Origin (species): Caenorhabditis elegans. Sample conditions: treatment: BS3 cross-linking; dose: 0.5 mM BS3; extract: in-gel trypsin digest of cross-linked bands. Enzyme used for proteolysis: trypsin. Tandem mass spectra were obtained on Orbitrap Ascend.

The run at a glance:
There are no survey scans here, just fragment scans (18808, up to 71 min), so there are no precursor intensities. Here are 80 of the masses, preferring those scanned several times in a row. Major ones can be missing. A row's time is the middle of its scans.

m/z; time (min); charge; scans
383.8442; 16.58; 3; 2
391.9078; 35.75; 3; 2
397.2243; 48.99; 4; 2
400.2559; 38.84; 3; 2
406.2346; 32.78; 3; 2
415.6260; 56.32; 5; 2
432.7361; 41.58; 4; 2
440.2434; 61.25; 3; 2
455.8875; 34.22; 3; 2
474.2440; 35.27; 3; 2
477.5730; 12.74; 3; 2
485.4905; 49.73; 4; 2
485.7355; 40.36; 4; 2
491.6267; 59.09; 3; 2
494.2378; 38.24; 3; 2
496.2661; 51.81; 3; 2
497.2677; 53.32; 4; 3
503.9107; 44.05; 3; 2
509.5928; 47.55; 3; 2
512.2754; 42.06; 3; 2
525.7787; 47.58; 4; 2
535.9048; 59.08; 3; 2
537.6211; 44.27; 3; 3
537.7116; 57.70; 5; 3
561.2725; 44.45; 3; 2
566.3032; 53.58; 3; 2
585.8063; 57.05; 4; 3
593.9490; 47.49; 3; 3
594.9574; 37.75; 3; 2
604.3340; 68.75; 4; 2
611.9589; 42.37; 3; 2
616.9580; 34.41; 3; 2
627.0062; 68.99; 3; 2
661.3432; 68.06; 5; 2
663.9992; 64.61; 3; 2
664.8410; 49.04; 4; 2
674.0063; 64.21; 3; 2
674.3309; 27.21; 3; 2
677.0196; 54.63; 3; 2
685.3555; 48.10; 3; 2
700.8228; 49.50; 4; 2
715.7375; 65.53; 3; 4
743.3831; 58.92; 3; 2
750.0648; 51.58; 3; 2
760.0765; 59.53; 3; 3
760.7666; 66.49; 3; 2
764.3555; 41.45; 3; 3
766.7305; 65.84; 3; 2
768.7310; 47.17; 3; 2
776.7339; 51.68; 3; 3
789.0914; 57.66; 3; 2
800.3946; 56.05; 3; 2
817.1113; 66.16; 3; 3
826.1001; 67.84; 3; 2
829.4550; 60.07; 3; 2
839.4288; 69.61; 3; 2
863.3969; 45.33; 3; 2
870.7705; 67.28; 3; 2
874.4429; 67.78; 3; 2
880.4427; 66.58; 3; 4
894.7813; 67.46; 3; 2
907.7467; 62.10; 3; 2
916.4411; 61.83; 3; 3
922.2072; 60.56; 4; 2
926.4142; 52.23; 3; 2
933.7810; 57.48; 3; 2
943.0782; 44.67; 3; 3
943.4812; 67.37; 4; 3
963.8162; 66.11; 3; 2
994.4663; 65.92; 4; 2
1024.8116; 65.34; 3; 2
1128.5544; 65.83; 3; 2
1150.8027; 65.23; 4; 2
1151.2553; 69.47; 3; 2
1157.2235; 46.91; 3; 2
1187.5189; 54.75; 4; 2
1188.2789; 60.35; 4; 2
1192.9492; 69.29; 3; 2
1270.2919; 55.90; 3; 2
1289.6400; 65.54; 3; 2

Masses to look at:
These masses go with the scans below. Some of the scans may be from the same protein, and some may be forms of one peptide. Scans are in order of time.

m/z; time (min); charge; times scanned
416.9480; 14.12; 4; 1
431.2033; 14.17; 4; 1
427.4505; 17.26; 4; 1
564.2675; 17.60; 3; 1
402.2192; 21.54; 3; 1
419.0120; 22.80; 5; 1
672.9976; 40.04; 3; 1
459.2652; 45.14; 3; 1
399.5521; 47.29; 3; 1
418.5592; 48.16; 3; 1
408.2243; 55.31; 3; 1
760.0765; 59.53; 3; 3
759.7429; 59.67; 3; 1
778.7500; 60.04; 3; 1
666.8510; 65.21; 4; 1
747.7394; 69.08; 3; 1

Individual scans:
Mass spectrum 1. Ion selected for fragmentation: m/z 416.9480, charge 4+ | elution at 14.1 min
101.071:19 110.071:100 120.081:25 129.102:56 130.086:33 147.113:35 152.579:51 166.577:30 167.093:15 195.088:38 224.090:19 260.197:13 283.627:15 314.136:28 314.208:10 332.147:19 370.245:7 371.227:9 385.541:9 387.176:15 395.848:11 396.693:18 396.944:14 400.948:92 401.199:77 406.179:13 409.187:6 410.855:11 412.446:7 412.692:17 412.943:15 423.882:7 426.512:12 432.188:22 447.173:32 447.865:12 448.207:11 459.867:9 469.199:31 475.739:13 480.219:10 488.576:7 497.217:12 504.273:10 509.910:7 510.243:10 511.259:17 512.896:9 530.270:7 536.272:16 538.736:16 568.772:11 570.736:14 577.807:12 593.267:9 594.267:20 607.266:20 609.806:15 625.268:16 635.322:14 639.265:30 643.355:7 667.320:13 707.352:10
Labelled peaks:
* 147.113 = y1 +K
* 260.197 = y2 +L
* 401.199 = y6^2
* 536.272 = y8^2 +NR
* 609.806 = y9^2 +F
* 667.320 = y10^2 +D
* 509.910 = y12^3 +GH
* 195.088 = b2 +HG
* 332.147 = b3 +H
* 166.577 = b3^2
* 447.173 = b4 +D
* 224.090 = b4^2
* 497.217 = b8^2
* 570.736 = b9^2 +M(ox)
* 639.265 = b10^2 +H
* 426.512 = b10^3
* 469.199 = b11^3 +Q
* 129.102 = y1-H2O
* 130.086 = y1-NH3
* 370.245 = y3-H2O
* 371.227 = y3-NH3
* 504.273 = y8-CH4SO^2
* 577.807 = y9-CH4SO^2
* 635.322 = y10-CH4SO^2
* 314.136 = b3-H2O
* 167.093 = a2
* 400.948 = parent-CH4SO^4
* 412.446 = parent-H2O^4
* 412.692 = parent-NH3^4
* 101.071 = imm(Q)
* 110.071 = imm(H)
* 120.081 = imm(F)
* 412.943 = parent-NH3^4 M+1
* 510.243 = y12^3 M+1
Hits:
1. HGHDFNREM(ox)HQLK | firm

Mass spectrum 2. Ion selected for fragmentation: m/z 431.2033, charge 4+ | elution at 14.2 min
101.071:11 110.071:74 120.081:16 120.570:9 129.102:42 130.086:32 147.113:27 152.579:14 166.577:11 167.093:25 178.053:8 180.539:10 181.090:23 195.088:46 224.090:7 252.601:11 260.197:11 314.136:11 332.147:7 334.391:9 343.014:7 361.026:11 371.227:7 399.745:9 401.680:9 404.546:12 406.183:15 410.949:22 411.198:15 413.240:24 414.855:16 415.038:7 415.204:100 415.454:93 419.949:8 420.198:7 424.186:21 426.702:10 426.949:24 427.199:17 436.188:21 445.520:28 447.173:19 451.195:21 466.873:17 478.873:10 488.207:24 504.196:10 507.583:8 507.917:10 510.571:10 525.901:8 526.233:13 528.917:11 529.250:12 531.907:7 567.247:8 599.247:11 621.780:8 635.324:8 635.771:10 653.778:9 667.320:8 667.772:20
Labelled peaks: none
Hits: unknown

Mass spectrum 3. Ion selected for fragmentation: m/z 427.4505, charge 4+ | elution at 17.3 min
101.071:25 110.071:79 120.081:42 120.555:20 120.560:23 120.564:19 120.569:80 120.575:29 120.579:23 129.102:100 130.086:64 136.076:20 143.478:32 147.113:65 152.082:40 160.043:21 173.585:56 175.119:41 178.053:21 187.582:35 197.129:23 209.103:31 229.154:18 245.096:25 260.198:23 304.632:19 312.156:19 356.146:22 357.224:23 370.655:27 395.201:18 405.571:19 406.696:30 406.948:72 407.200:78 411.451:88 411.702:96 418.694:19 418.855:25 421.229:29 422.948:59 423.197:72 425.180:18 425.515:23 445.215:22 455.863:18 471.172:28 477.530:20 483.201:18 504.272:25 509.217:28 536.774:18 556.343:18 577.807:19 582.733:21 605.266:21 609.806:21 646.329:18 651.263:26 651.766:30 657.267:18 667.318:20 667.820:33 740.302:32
Labelled peaks:
* 147.113 = y1 +K
* 260.198 = y2 +L
* 609.806 = y9^2
* 667.318 = y10^2 +D
* 445.215 = y10^3
* 187.582 = b3^2 +(ac)-HGH
* 245.096 = b4^2 +D
* 483.201 = b11^3
* 129.102 = y1-H2O
* 130.086 = y1-NH3
* 577.807 = y9-CH4SO^2
* 356.146 = b3-H2O
* 471.172 = b4-H2O
* 509.217 = b8-H2O^2
* 582.733 = b9-H2O^2
* 651.263 = b10-H2O^2
* 152.082 = a1
* 209.103 = a2
* 411.451 = parent-CH4SO^4
* 422.948 = parent-H2O^4
* 423.197 = parent-NH3^4
* 101.071 = imm(Q)
* 110.071 = imm(H)
* 120.081 = imm(F)
* 411.702 = parent-CH4SO^4 M+1
* 651.766 = b10-H2O^2 M+1
Hits:
1. (ac)-HGHDFNREM(ox)HQLK | speculative

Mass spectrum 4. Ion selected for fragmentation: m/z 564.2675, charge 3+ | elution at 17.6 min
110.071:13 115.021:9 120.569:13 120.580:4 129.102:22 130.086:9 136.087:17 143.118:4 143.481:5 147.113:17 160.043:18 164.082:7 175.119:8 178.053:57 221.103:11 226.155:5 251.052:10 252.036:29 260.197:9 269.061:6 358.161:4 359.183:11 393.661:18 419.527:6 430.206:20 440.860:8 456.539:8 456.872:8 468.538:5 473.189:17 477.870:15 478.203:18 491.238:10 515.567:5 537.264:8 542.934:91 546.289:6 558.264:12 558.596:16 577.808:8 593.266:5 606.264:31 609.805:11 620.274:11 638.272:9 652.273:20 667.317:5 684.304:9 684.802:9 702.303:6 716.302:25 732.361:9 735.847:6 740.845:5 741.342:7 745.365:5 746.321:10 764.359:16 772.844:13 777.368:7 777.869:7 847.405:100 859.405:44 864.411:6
Against scan 1, this peptide measures about 26.02 Da heavier. The peaks in common include that scan's y1, y2, y9^2 and y10^2. Moved by the same mass, divided by the ion's charge: scan 1's b2 to 221.103, b3 to 358.161, b4 to 473.189, b10^2 to 652.273.
Labelled peaks:
* 147.113 = y1 +K
* 260.197 = y2 +L
* 609.805 = y9^2
* 667.317 = y10^2 +D
* 735.847 = y11^2 +H
* 764.359 = y12^2 +G
* 164.082 = b1 +(+26)-H
* 221.103 = b2 +G
* 358.161 = b3 +H
* 473.189 = b4 +D
* 652.273 = b10^2
* 716.302 = b11^2 +Q
* 772.844 = b12^2 +L
* 129.102 = y1-H2O
* 130.086 = y1-NH3
* 577.808 = y9-CH4SO^2
* 732.361 = y12-CH4SO^2
* 136.087 = a1
* 542.934 = parent-CH4SO^3
* 558.264 = parent-H2O^3
* 558.596 = parent-NH3^3
* 110.071 = imm(H)
Hits:
1. (+26)-HGHDFNREM(ox)HQLK | fair

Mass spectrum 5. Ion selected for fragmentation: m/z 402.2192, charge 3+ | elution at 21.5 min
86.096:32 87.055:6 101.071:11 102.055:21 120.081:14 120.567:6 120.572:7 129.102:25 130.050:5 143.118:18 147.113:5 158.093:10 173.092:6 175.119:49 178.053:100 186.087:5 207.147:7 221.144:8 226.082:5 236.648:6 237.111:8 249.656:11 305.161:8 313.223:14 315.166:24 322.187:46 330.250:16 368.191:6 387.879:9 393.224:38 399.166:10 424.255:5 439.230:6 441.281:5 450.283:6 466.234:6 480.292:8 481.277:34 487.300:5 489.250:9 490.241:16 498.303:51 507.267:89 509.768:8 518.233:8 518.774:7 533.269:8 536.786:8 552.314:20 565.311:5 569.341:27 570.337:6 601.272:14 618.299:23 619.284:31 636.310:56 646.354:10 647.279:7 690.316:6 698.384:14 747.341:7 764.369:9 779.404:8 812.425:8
Labelled peaks:
* 175.119 = y1 +R
* 322.187 = y2 +F
* 393.224 = y3 +A
* 507.267 = y4 +N
* 636.310 = y5 +E
* 764.369 = y7 +GA
* 313.223 = b3 +KAI
* 441.281 = b4 +Q
* 221.144 = b4^2
* 498.303 = b5 +G
* 249.656 = b5^2
* 569.341 = b6 +A
* 698.384 = b7 +E
* 812.425 = b8 +N
* 158.093 = y1-NH3
* 305.161 = y2-NH3
* 490.241 = y4-NH3
* 618.299 = y5-H2O
* 619.284 = y5-NH3
* 690.316 = y6-NH3
* 747.341 = y7-NH3
* 424.255 = b4-NH3
* 480.292 = b5-H2O
* 481.277 = b5-NH3
* 552.314 = b6-NH3
* 186.087 = internal QG
* 86.096 = imm(L/I)
* 87.055 = imm(N)
* 101.071 = imm(Q)
* 102.055 = imm(E)
* 120.081 = imm(F)
Hits:
1. KAIQGAENAFR | firm

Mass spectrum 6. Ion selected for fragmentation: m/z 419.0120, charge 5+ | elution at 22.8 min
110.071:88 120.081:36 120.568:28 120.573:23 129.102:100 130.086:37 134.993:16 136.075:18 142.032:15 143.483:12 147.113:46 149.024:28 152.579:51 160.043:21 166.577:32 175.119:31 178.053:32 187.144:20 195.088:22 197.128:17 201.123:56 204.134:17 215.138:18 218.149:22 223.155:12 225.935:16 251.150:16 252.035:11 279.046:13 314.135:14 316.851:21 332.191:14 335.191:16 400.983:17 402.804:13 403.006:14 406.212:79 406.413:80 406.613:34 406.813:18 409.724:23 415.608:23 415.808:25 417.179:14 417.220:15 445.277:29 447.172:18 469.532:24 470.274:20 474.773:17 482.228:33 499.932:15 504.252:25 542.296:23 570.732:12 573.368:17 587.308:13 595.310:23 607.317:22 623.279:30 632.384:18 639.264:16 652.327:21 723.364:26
Compared with scan 1, this peptide measures about 426.26 Da heavier. Recurring here: that scan's b2, b3^2, b4, b9^2, b10^2 and y1.
Labelled peaks:
* 147.113 = y1 +K
* 218.149 = y2 +A
* 332.191 = y3 +N
* 445.277 = y4 +L
* 573.368 = y5 +K
* 499.932 = y12^3
* 587.308 = y14^3 +DF
* 195.088 = b2 +HG
* 166.577 = b3^2 +H
* 447.172 = b4 +D
* 570.732 = b9^2
* 639.264 = b10^2 +H
* 129.102 = y1-H2O
* 130.086 = y1-NH3
* 201.123 = y2-NH3
* 314.135 = b3-H2O
* 406.212 = parent-CH4SO^5
* 415.608 = parent-NH3^5
* 110.071 = imm(H)
* 120.081 = imm(F)
* 406.413 = parent-CH4SO^5 M+1
* 406.613 = parent-CH4SO^5 M+2
* 406.813 = parent-CH4SO^5 M+3
* 415.808 = parent-NH3^5 M+1
Hits:
1. HGHDFNREM(ox)HQLKLNAK | firm

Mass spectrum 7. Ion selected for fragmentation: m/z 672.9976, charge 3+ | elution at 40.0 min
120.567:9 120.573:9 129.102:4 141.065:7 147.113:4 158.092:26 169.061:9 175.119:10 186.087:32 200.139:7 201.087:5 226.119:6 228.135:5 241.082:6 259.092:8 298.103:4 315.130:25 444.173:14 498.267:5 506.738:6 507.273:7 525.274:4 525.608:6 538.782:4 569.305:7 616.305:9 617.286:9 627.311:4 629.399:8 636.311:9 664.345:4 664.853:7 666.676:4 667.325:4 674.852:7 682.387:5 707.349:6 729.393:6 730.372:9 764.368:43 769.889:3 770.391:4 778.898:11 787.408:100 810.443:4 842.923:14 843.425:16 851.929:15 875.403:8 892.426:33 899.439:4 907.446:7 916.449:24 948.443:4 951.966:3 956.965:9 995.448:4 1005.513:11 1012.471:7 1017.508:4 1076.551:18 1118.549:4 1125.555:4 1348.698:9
Against scan 5, this peptide measures about 812.34 Da heavier. Recurring here: scan 5's y1, y4, y5 and y7. Shifted by that mass, divided by the ion's charge: that scan's b3 to 1125.555 (b10 here), b4^2 to 627.311 (b11^2 here).
Labelled peaks:
* 175.119 = y1 +R
* 507.273 = y4 +NAF
* 636.311 = y5 +E
* 707.349 = y6 +A
* 764.368 = y7 +G
* 892.426 = y8 +Q
* 1005.513 = y9 +I
* 1076.551 = y10 +A
* 538.782 = y10^2
* 1348.698 = y12 +SK(cam)
* 674.852 = y12^2
* 787.408 = y14^2 +PQ
* 851.929 = y15^2 +E
* 916.449 = y16^2 +E
* 951.966 = y17^2 +A
* 186.087 = b2 +NA
* 315.130 = b3 +E
* 444.173 = b4 +E
* 1012.471 = b9
* 506.738 = b9^2
* 1125.555 = b10 +I
* 627.311 = b11^2 +Q
* 875.403 = y8-NH3
* 730.372 = y13-NH3^2
* 778.898 = y14-NH3^2
* 842.923 = y15-H2O^2
* 907.446 = y16-H2O^2
* 169.061 = b2-NH3
* 298.103 = b3-NH3
* 995.448 = b9-NH3
* 158.092 = a2
* 667.325 = parent-NH3^3
* 201.087 = internal AE
* 226.119 = internal PQ
* 241.082 = internal EE-H2O
* 259.092 = internal EE
* 498.267 = internal PQSK(cam)
* 569.305 = internal PQSK(cam)A
* 682.387 = internal PQSK(cam)AI
* 843.425 = y15-H2O^2 M+1
Hits:
1. NAEEPQSK(cam)AIQGAENAFR | fair

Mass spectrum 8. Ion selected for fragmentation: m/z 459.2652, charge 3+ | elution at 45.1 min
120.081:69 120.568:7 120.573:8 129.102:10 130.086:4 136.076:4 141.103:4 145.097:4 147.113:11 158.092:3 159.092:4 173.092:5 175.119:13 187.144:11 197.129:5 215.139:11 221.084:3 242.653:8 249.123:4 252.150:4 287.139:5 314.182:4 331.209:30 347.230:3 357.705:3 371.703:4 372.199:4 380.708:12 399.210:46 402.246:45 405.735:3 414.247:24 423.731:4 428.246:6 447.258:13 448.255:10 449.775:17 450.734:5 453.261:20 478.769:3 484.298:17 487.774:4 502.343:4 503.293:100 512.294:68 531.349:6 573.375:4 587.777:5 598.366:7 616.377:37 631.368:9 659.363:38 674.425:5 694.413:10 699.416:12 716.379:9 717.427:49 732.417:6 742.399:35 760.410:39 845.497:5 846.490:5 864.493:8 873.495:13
Labelled peaks:
* 175.119 = y1 +R
* 331.209 = y3 +GV
* 402.246 = y4 +A
* 503.293 = y5 +T
* 252.150 = y5^2
* 616.377 = y6 +L
* 717.427 = y7 +T
* 864.493 = y8 +F
* 399.210 = b3 +RQN
* 512.294 = b4 +L
* 659.363 = b5 +F
* 760.410 = b6 +T
* 380.708 = b6^2
* 873.495 = b7 +L
* 487.774 = b8^2 +T
* 158.092 = y1-NH3
* 314.182 = y3-NH3
* 598.366 = y6-H2O
* 699.416 = y7-H2O
* 846.490 = y8-H2O
* 742.399 = b6-H2O
* 371.703 = b6-H2O^2
* 372.199 = b6-NH3^2
* 428.246 = b7-H2O^2
* 478.769 = b8-H2O^2
* 484.298 = a4
* 631.368 = a5
* 732.417 = a6
* 845.497 = a7
* 453.261 = parent-H2O^3
* 145.097 = internal TA-CO
* 173.092 = internal TA
* 187.144 = internal TL-CO
* 197.129 = internal TL-H2O
* 215.139 = internal TL
* 249.123 = internal FT
* 120.081 = imm(F)
Hits:
1. RQNLFTLTAGVR | firm

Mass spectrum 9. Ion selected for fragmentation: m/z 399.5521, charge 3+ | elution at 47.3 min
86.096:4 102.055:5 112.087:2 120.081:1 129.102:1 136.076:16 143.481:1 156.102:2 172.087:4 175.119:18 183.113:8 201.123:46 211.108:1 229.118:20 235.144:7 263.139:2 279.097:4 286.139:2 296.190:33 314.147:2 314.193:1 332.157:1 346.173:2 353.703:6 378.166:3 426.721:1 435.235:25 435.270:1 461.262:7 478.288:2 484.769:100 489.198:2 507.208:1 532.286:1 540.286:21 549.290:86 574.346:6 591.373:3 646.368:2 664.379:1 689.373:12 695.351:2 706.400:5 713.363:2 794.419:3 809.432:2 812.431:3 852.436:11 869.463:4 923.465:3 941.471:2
Labelled peaks:
* 175.119 = y1 +R
* 478.288 = y3 +FR
* 591.373 = y4 +I
* 296.190 = y4^2
* 706.400 = y5 +D
* 353.703 = y5^2
* 869.463 = y6 +Y
* 435.235 = y6^2
* 484.769 = y7^2 +V
* 549.290 = y8^2 +E
* 229.118 = b2 +VE
* 314.193 = y2-NH3
* 461.262 = y3-NH3
* 574.346 = y4-NH3
* 689.373 = y5-NH3
* 852.436 = y6-NH3
* 426.721 = y6-NH3^2
* 540.286 = y8-H2O^2
* 211.108 = b2-H2O
* 201.123 = a2
* 235.144 = internal VY-CO
* 263.139 = internal VY
* 279.097 = internal YD
* 378.166 = internal VYD
* 507.208 = internal EVYD
* 532.286 = internal DIFR
* 86.096 = imm(L/I)
* 102.055 = imm(E)
* 112.087 = imm(R-NH3)
* 120.081 = imm(F)
* 136.076 = imm(Y)
Hits:
1. VEVYDIFRR | firm

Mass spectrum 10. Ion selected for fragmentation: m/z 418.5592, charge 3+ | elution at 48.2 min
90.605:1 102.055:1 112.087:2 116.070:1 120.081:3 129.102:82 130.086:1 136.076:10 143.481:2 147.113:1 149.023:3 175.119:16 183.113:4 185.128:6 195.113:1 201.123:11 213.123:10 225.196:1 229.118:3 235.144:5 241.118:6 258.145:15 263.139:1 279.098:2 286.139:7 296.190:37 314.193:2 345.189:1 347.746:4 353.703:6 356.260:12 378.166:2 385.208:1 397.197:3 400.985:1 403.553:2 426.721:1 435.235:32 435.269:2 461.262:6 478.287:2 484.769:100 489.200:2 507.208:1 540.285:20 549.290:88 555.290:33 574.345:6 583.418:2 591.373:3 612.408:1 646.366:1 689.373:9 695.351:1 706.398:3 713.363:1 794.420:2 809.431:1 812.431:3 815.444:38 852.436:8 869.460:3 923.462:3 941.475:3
Against scan 9, the neutral mass is about 57.02 Da heavier. The peaks in common include that scan's y4, y4^2, y5, y5^2, y6, y6^2, y7^2 and y8^2. Moved by the same mass: that scan's b2 to 286.139.
Labelled peaks:
* 175.119 = y1 +R
* 478.287 = y3 +FR
* 591.373 = y4 +I
* 296.190 = y4^2
* 706.398 = y5 +D
* 353.703 = y5^2
* 869.460 = y6 +Y
* 435.235 = y6^2
* 484.769 = y7^2 +V
* 549.290 = y8^2 +E
* 286.139 = b2 +(cam)-VE
* 385.208 = b3 +V
* 314.193 = y2-NH3
* 461.262 = y3-NH3
* 574.345 = y4-NH3
* 689.373 = y5-NH3
* 345.189 = y5-NH3^2
* 852.436 = y6-NH3
* 426.721 = y6-NH3^2
* 129.102 = a1
* 258.145 = a2
* 201.123 = internal EV-CO
* 229.118 = internal EV
* 235.144 = internal VY-CO
* 263.139 = internal VY
* 279.098 = internal YD
* 378.166 = internal VYD
* 507.208 = internal EVYD
* 102.055 = imm(E)
* 112.087 = imm(R-NH3)
* 120.081 = imm(F)
* 136.076 = imm(Y)
Hits:
1. (cam)-VEVYDIFRR | good

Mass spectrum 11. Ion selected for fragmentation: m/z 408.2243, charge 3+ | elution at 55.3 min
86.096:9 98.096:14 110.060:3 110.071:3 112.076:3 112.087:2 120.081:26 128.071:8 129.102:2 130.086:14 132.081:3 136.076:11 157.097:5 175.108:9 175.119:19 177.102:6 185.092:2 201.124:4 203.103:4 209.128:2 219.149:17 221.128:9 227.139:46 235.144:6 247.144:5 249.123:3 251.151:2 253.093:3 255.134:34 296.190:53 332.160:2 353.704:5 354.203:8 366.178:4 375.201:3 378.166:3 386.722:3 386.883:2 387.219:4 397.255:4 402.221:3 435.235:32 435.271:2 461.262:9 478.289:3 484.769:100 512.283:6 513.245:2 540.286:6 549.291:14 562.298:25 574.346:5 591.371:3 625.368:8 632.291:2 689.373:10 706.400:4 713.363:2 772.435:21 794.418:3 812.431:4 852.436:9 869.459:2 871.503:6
Against scan 9, this peptide measures about 26.02 Da heavier. Shared peaks include that scan's y4, y4^2, y5, y5^2, y6, y6^2, y7^2 and y8^2. Moved by the same mass: scan 9's b2 to 255.134.
Labelled peaks:
* 175.119 = y1 +R
* 478.289 = y3 +FR
* 591.371 = y4 +I
* 296.190 = y4^2
* 706.400 = y5 +D
* 353.704 = y5^2
* 869.459 = y6 +Y
* 435.235 = y6^2
* 484.769 = y7^2 +V
* 549.291 = y8^2 +E
* 255.134 = b2 +(+26)-VE
* 354.203 = b3 +V
* 632.291 = b5 +YD
* 461.262 = y3-NH3
* 574.346 = y4-NH3
* 689.373 = y5-NH3
* 852.436 = y6-NH3
* 540.286 = y8-H2O^2
* 98.096 = a1
* 227.139 = a2
* 402.221 = parent-H2O^3
* 378.166 = internal VYD
* 86.096 = imm(L/I)
* 112.087 = imm(R-NH3)
* 120.081 = imm(F)
* 136.076 = imm(Y)
Hits:
1. (+26)-VEVYDIFRR | good

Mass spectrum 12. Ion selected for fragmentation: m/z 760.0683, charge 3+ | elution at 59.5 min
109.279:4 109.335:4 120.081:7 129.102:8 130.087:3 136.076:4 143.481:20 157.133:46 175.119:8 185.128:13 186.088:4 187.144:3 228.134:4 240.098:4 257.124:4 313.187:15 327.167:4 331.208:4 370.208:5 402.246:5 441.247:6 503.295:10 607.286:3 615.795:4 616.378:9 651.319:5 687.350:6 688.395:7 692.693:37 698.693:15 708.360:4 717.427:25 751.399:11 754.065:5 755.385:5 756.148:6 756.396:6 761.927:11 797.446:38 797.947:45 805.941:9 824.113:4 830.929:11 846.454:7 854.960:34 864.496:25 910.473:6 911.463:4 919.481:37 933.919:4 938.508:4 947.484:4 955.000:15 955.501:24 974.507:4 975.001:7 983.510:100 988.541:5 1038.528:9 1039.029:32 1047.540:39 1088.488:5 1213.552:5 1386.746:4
Against scan 8, the neutral mass is about 902.41 Da heavier. Shared peaks include that scan's y1, y3, y4, y5, y6, y7 and y8.
Labelled peaks:
* 175.119 = y1 +R
* 331.208 = y3 +GV
* 402.246 = y4 +A
* 503.295 = y5 +T
* 616.378 = y6 +L
* 717.427 = y7 +T
* 864.496 = y8 +F
* 688.395 = y12^2
* 761.927 = y13^2 +F
* 797.446 = y14^2 +A
* 854.960 = y15^2 +N(deam)
* 919.481 = y16^2 +E
* 955.000 = y17^2 +A
* 983.510 = y18^2 +G
* 1047.540 = y19^2 +Q
* 698.693 = y19^3
* 185.128 = b2 +AI
* 313.187 = b3 +Q
* 370.208 = b4 +G
* 441.247 = b5 +A
* 651.319 = b12^2
* 974.507 = b18^2
* 846.454 = y15-NH3^2
* 910.473 = y16-H2O^2
* 975.001 = y18-NH3^2
* 1038.528 = y19-H2O^2
* 1039.029 = y19-NH3^2
* 157.133 = a2
* 754.065 = parent-H2O^3
* 186.088 = internal QG
* 228.134 = internal NL
* 257.124 = internal QGA
* 120.081 = imm(F)
* 797.947 = y14^2 M+1
* 955.501 = y17^2 M+1
Hits:
1. AIQGAEN(deam)AFRQNLFTLTAGVR | firm

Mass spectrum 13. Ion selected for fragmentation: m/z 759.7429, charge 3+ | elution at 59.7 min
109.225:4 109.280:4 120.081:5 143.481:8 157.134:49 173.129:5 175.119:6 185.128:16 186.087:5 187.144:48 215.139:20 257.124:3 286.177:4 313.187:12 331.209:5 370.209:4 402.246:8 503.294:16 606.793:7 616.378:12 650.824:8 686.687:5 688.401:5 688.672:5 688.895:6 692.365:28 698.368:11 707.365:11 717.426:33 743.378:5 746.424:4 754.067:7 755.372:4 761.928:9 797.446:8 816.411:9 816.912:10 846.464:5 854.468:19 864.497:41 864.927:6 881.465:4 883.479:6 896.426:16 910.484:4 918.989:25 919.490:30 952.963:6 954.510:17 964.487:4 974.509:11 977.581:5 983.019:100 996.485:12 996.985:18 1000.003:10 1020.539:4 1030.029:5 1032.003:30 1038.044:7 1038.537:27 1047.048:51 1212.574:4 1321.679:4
Compared with scan 12, the neutral mass is about 0.98 Da lighter. The peaks in common include scan 12's y4, y5, y6, y7, y8, y12^2, y13^2 and y14^2. Moved by the same mass, divided by the ion's charge: scan 12's b12^2 to 650.824, y15^2 to 854.468, y16^2 to 918.989, y17^2 to 954.510, y18^2 to 983.019.
Labelled peaks:
* 175.119 = y1 +R
* 331.209 = y3 +GV
* 402.246 = y4 +A
* 503.294 = y5 +T
* 616.378 = y6 +L
* 717.426 = y7 +T
* 864.497 = y8 +F
* 977.581 = y9 +L
* 688.401 = y12^2 +RQN
* 761.928 = y13^2 +F
* 797.446 = y14^2 +A
* 854.468 = y15^2 +N
* 918.989 = y16^2 +E
* 954.510 = y17^2 +A
* 983.019 = y18^2 +G
* 1047.048 = y19^2 +Q
* 698.368 = y19^3
* 185.128 = b2 +AI
* 313.187 = b3 +Q
* 370.209 = b4 +G
* 755.372 = b8
* 650.824 = b12^2
* 707.365 = b13^2 +L
* 910.484 = y16-NH3^2
* 974.509 = y18-NH3^2
* 1038.044 = y19-H2O^2
* 1038.537 = y19-NH3^2
* 157.134 = a2
* 754.067 = parent-NH3^3
* 186.087 = internal QG
* 187.144 = internal TL-CO
* 215.139 = internal TL
* 257.124 = internal QGA
* 286.177 = internal LTA
* 120.081 = imm(F)
* 919.490 = y16^2 M+1
Hits:
1. AIQGAENAFRQNLFTLTAGVR | firm

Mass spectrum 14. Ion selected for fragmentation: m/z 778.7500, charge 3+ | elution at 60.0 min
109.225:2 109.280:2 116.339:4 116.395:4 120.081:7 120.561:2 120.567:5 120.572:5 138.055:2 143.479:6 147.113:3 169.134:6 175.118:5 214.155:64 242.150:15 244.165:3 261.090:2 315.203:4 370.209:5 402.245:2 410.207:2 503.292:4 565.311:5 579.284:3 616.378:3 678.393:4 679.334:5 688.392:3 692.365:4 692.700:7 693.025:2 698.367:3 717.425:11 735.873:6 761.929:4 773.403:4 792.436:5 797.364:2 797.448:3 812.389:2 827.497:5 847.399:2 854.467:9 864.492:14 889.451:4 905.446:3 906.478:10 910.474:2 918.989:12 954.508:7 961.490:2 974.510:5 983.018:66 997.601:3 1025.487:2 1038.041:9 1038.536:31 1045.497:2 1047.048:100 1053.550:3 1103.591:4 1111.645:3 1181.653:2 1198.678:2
Relative to scan 13, the neutral mass is about 57.02 Da heavier. Recurring here: that scan's y13^2, y14^2, y15^2, y16^2, y17^2, y18^2, y19^2 and y19^3. Shifted by that mass, divided by the ion's charge: scan 13's b2 to 242.150, b3 to 370.209, b8 to 812.389, b12^2 to 679.334, b13^2 to 735.873.
Labelled peaks:
* 175.118 = y1 +R
* 402.245 = y4 +AGV
* 503.292 = y5 +T
* 616.378 = y6 +L
* 717.425 = y7 +T
* 864.492 = y8 +F
* 688.392 = y12^2
* 761.929 = y13^2 +F
* 797.448 = y14^2 +A
* 854.467 = y15^2 +N
* 918.989 = y16^2 +E
* 954.508 = y17^2 +A
* 983.018 = y18^2 +G
* 1047.048 = y19^2 +Q
* 698.367 = y19^3
* 1103.591 = y20^2 +I
* 242.150 = b2 +(cam)-AI
* 370.209 = b3 +Q
* 812.389 = b8
* 679.334 = b12^2
* 735.873 = b13^2 +L
* 910.474 = y16-NH3^2
* 974.510 = y18-NH3^2
* 1038.041 = y19-H2O^2
* 1038.536 = y19-NH3^2
* 410.207 = b4-NH3
* 214.155 = a2
* 120.081 = imm(F)
Hits:
1. (cam)-AIQGAENAFRQNLFTLTAGVR | fair

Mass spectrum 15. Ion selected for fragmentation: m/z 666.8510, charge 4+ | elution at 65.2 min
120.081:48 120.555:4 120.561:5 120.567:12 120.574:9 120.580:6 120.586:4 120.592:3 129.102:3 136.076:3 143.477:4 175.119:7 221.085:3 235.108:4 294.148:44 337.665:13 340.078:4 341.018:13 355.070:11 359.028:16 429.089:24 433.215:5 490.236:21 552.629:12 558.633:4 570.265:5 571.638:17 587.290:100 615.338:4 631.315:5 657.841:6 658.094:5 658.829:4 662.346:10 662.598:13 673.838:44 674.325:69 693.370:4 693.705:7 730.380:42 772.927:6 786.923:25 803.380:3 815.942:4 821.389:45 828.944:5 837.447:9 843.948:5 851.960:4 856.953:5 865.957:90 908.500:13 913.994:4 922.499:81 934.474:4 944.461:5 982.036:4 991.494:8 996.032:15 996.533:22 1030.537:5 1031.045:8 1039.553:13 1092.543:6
Labelled peaks:
* 175.119 = y1 +R
* 433.215 = y4 +SGN
* 490.236 = y5 +G
* 587.290 = y6 +P
* 294.148 = y6^2
* 674.325 = y7 +S
* 337.665 = y7^2
* 821.389 = y8 +F
* 934.474 = y9 +L
* 991.494 = y10 +G
* 1092.543 = y11 +T
* 673.838 = b11^2
* 730.380 = b12^2 +I
* 786.923 = b13^2 +L
* 837.447 = b14^2 +T
* 558.633 = b14^3
* 865.957 = b15^2 +G
* 922.499 = b16^2 +L
* 615.338 = b16^3
* 996.032 = b17^2 +F
* 1039.553 = b18^2 +S
* 693.370 = b18^3
* 570.265 = y6-NH3
* 803.380 = y8-H2O
* 856.953 = b15-H2O^2
* 913.994 = b16-NH3^2
* 1030.537 = b18-H2O^2
* 1031.045 = b18-NH3^2
* 662.346 = parent-H2O^4
* 662.598 = parent-NH3^4
* 235.108 = internal FS
* 120.081 = imm(F)
* 136.076 = imm(Y)
* 693.705 = b18^3 M+1
* 996.533 = b17^2 M+1
Hits:
1. YRVEPERSITDILTGLFSPGSGNR | good

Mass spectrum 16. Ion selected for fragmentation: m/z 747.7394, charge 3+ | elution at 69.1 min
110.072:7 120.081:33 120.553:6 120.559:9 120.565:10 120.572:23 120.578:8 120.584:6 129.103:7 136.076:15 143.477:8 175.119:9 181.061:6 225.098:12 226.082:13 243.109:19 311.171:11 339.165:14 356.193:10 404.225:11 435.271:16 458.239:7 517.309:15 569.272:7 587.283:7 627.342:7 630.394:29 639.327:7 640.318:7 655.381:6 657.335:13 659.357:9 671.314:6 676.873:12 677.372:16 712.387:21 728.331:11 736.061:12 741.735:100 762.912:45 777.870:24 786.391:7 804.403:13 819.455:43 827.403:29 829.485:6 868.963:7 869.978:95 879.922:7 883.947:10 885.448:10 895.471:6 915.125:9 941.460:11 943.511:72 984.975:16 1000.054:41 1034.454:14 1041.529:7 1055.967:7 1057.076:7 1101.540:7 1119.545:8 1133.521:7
Labelled peaks:
* 175.119 = y1 +R
* 435.271 = y3 +IF
* 676.873 = y11^2
* 712.387 = y12^2 +A
* 762.912 = y13^2 +T
* 819.455 = y14^2 +L
* 869.978 = y15^2 +T
* 943.511 = y16^2 +F
* 1000.054 = y17^2 +L
* 1057.076 = y18^2 +N
* 243.109 = b2 +QN
* 356.193 = b3 +L
* 225.098 = b2-H2O
* 226.082 = b2-NH3
* 339.165 = b3-NH3
* 587.283 = b5-NH3
* 741.735 = parent-H2O^3
* 120.081 = imm(F)
* 136.076 = imm(Y)
* 677.372 = y11^2 M+1
Hits:
1. QNLFTLTAGVRVEVYDIFR | firm

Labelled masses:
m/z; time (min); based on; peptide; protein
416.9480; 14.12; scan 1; HGHDFNREM(ox)HQLK; dpy-28
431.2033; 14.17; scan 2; unassigned; -
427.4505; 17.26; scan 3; (ac)-HGHDFNREM(ox)HQLK (only a guess); dpy-28, if the peptide is right
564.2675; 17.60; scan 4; (+26)-HGHDFNREM(ox)HQLK (uncertain); dpy-28, if the peptide is right
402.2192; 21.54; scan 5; KAIQGAENAFR; dpy-28
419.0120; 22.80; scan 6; HGHDFNREM(ox)HQLKLNAK; dpy-28
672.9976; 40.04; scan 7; NAEEPQSK(cam)AIQGAENAFR (uncertain); dpy-28, if the peptide is right
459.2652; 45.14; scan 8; RQNLFTLTAGVR; dpy-28
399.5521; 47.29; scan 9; VEVYDIFRR; dpy-28
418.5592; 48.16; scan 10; (cam)-VEVYDIFRR; dpy-28
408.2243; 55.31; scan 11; (+26)-VEVYDIFRR; dpy-28
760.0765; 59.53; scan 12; AIQGAEN(deam)AFRQNLFTLTAGVR; dpy-28
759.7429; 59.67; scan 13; AIQGAENAFRQNLFTLTAGVR; dpy-28
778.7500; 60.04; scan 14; (cam)-AIQGAENAFRQNLFTLTAGVR (uncertain); dpy-28, if the peptide is right
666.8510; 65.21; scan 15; YRVEPERSITDILTGLFSPGSGNR; dpy-28
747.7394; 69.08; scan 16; QNLFTLTAGVRVEVYDIFR; dpy-28

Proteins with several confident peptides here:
- Scans 1, 5, 6, 8, 9, 10, 11, 12, 13, 15 and 16: 8 peptides of Condensin complex subunit 1 (dpy-28, Q9U2M1). These scans cover residues 502-518, 531-561 and 563-586 of its 1499 residues. Scans 3, 4, 7 and 14 may belong here too.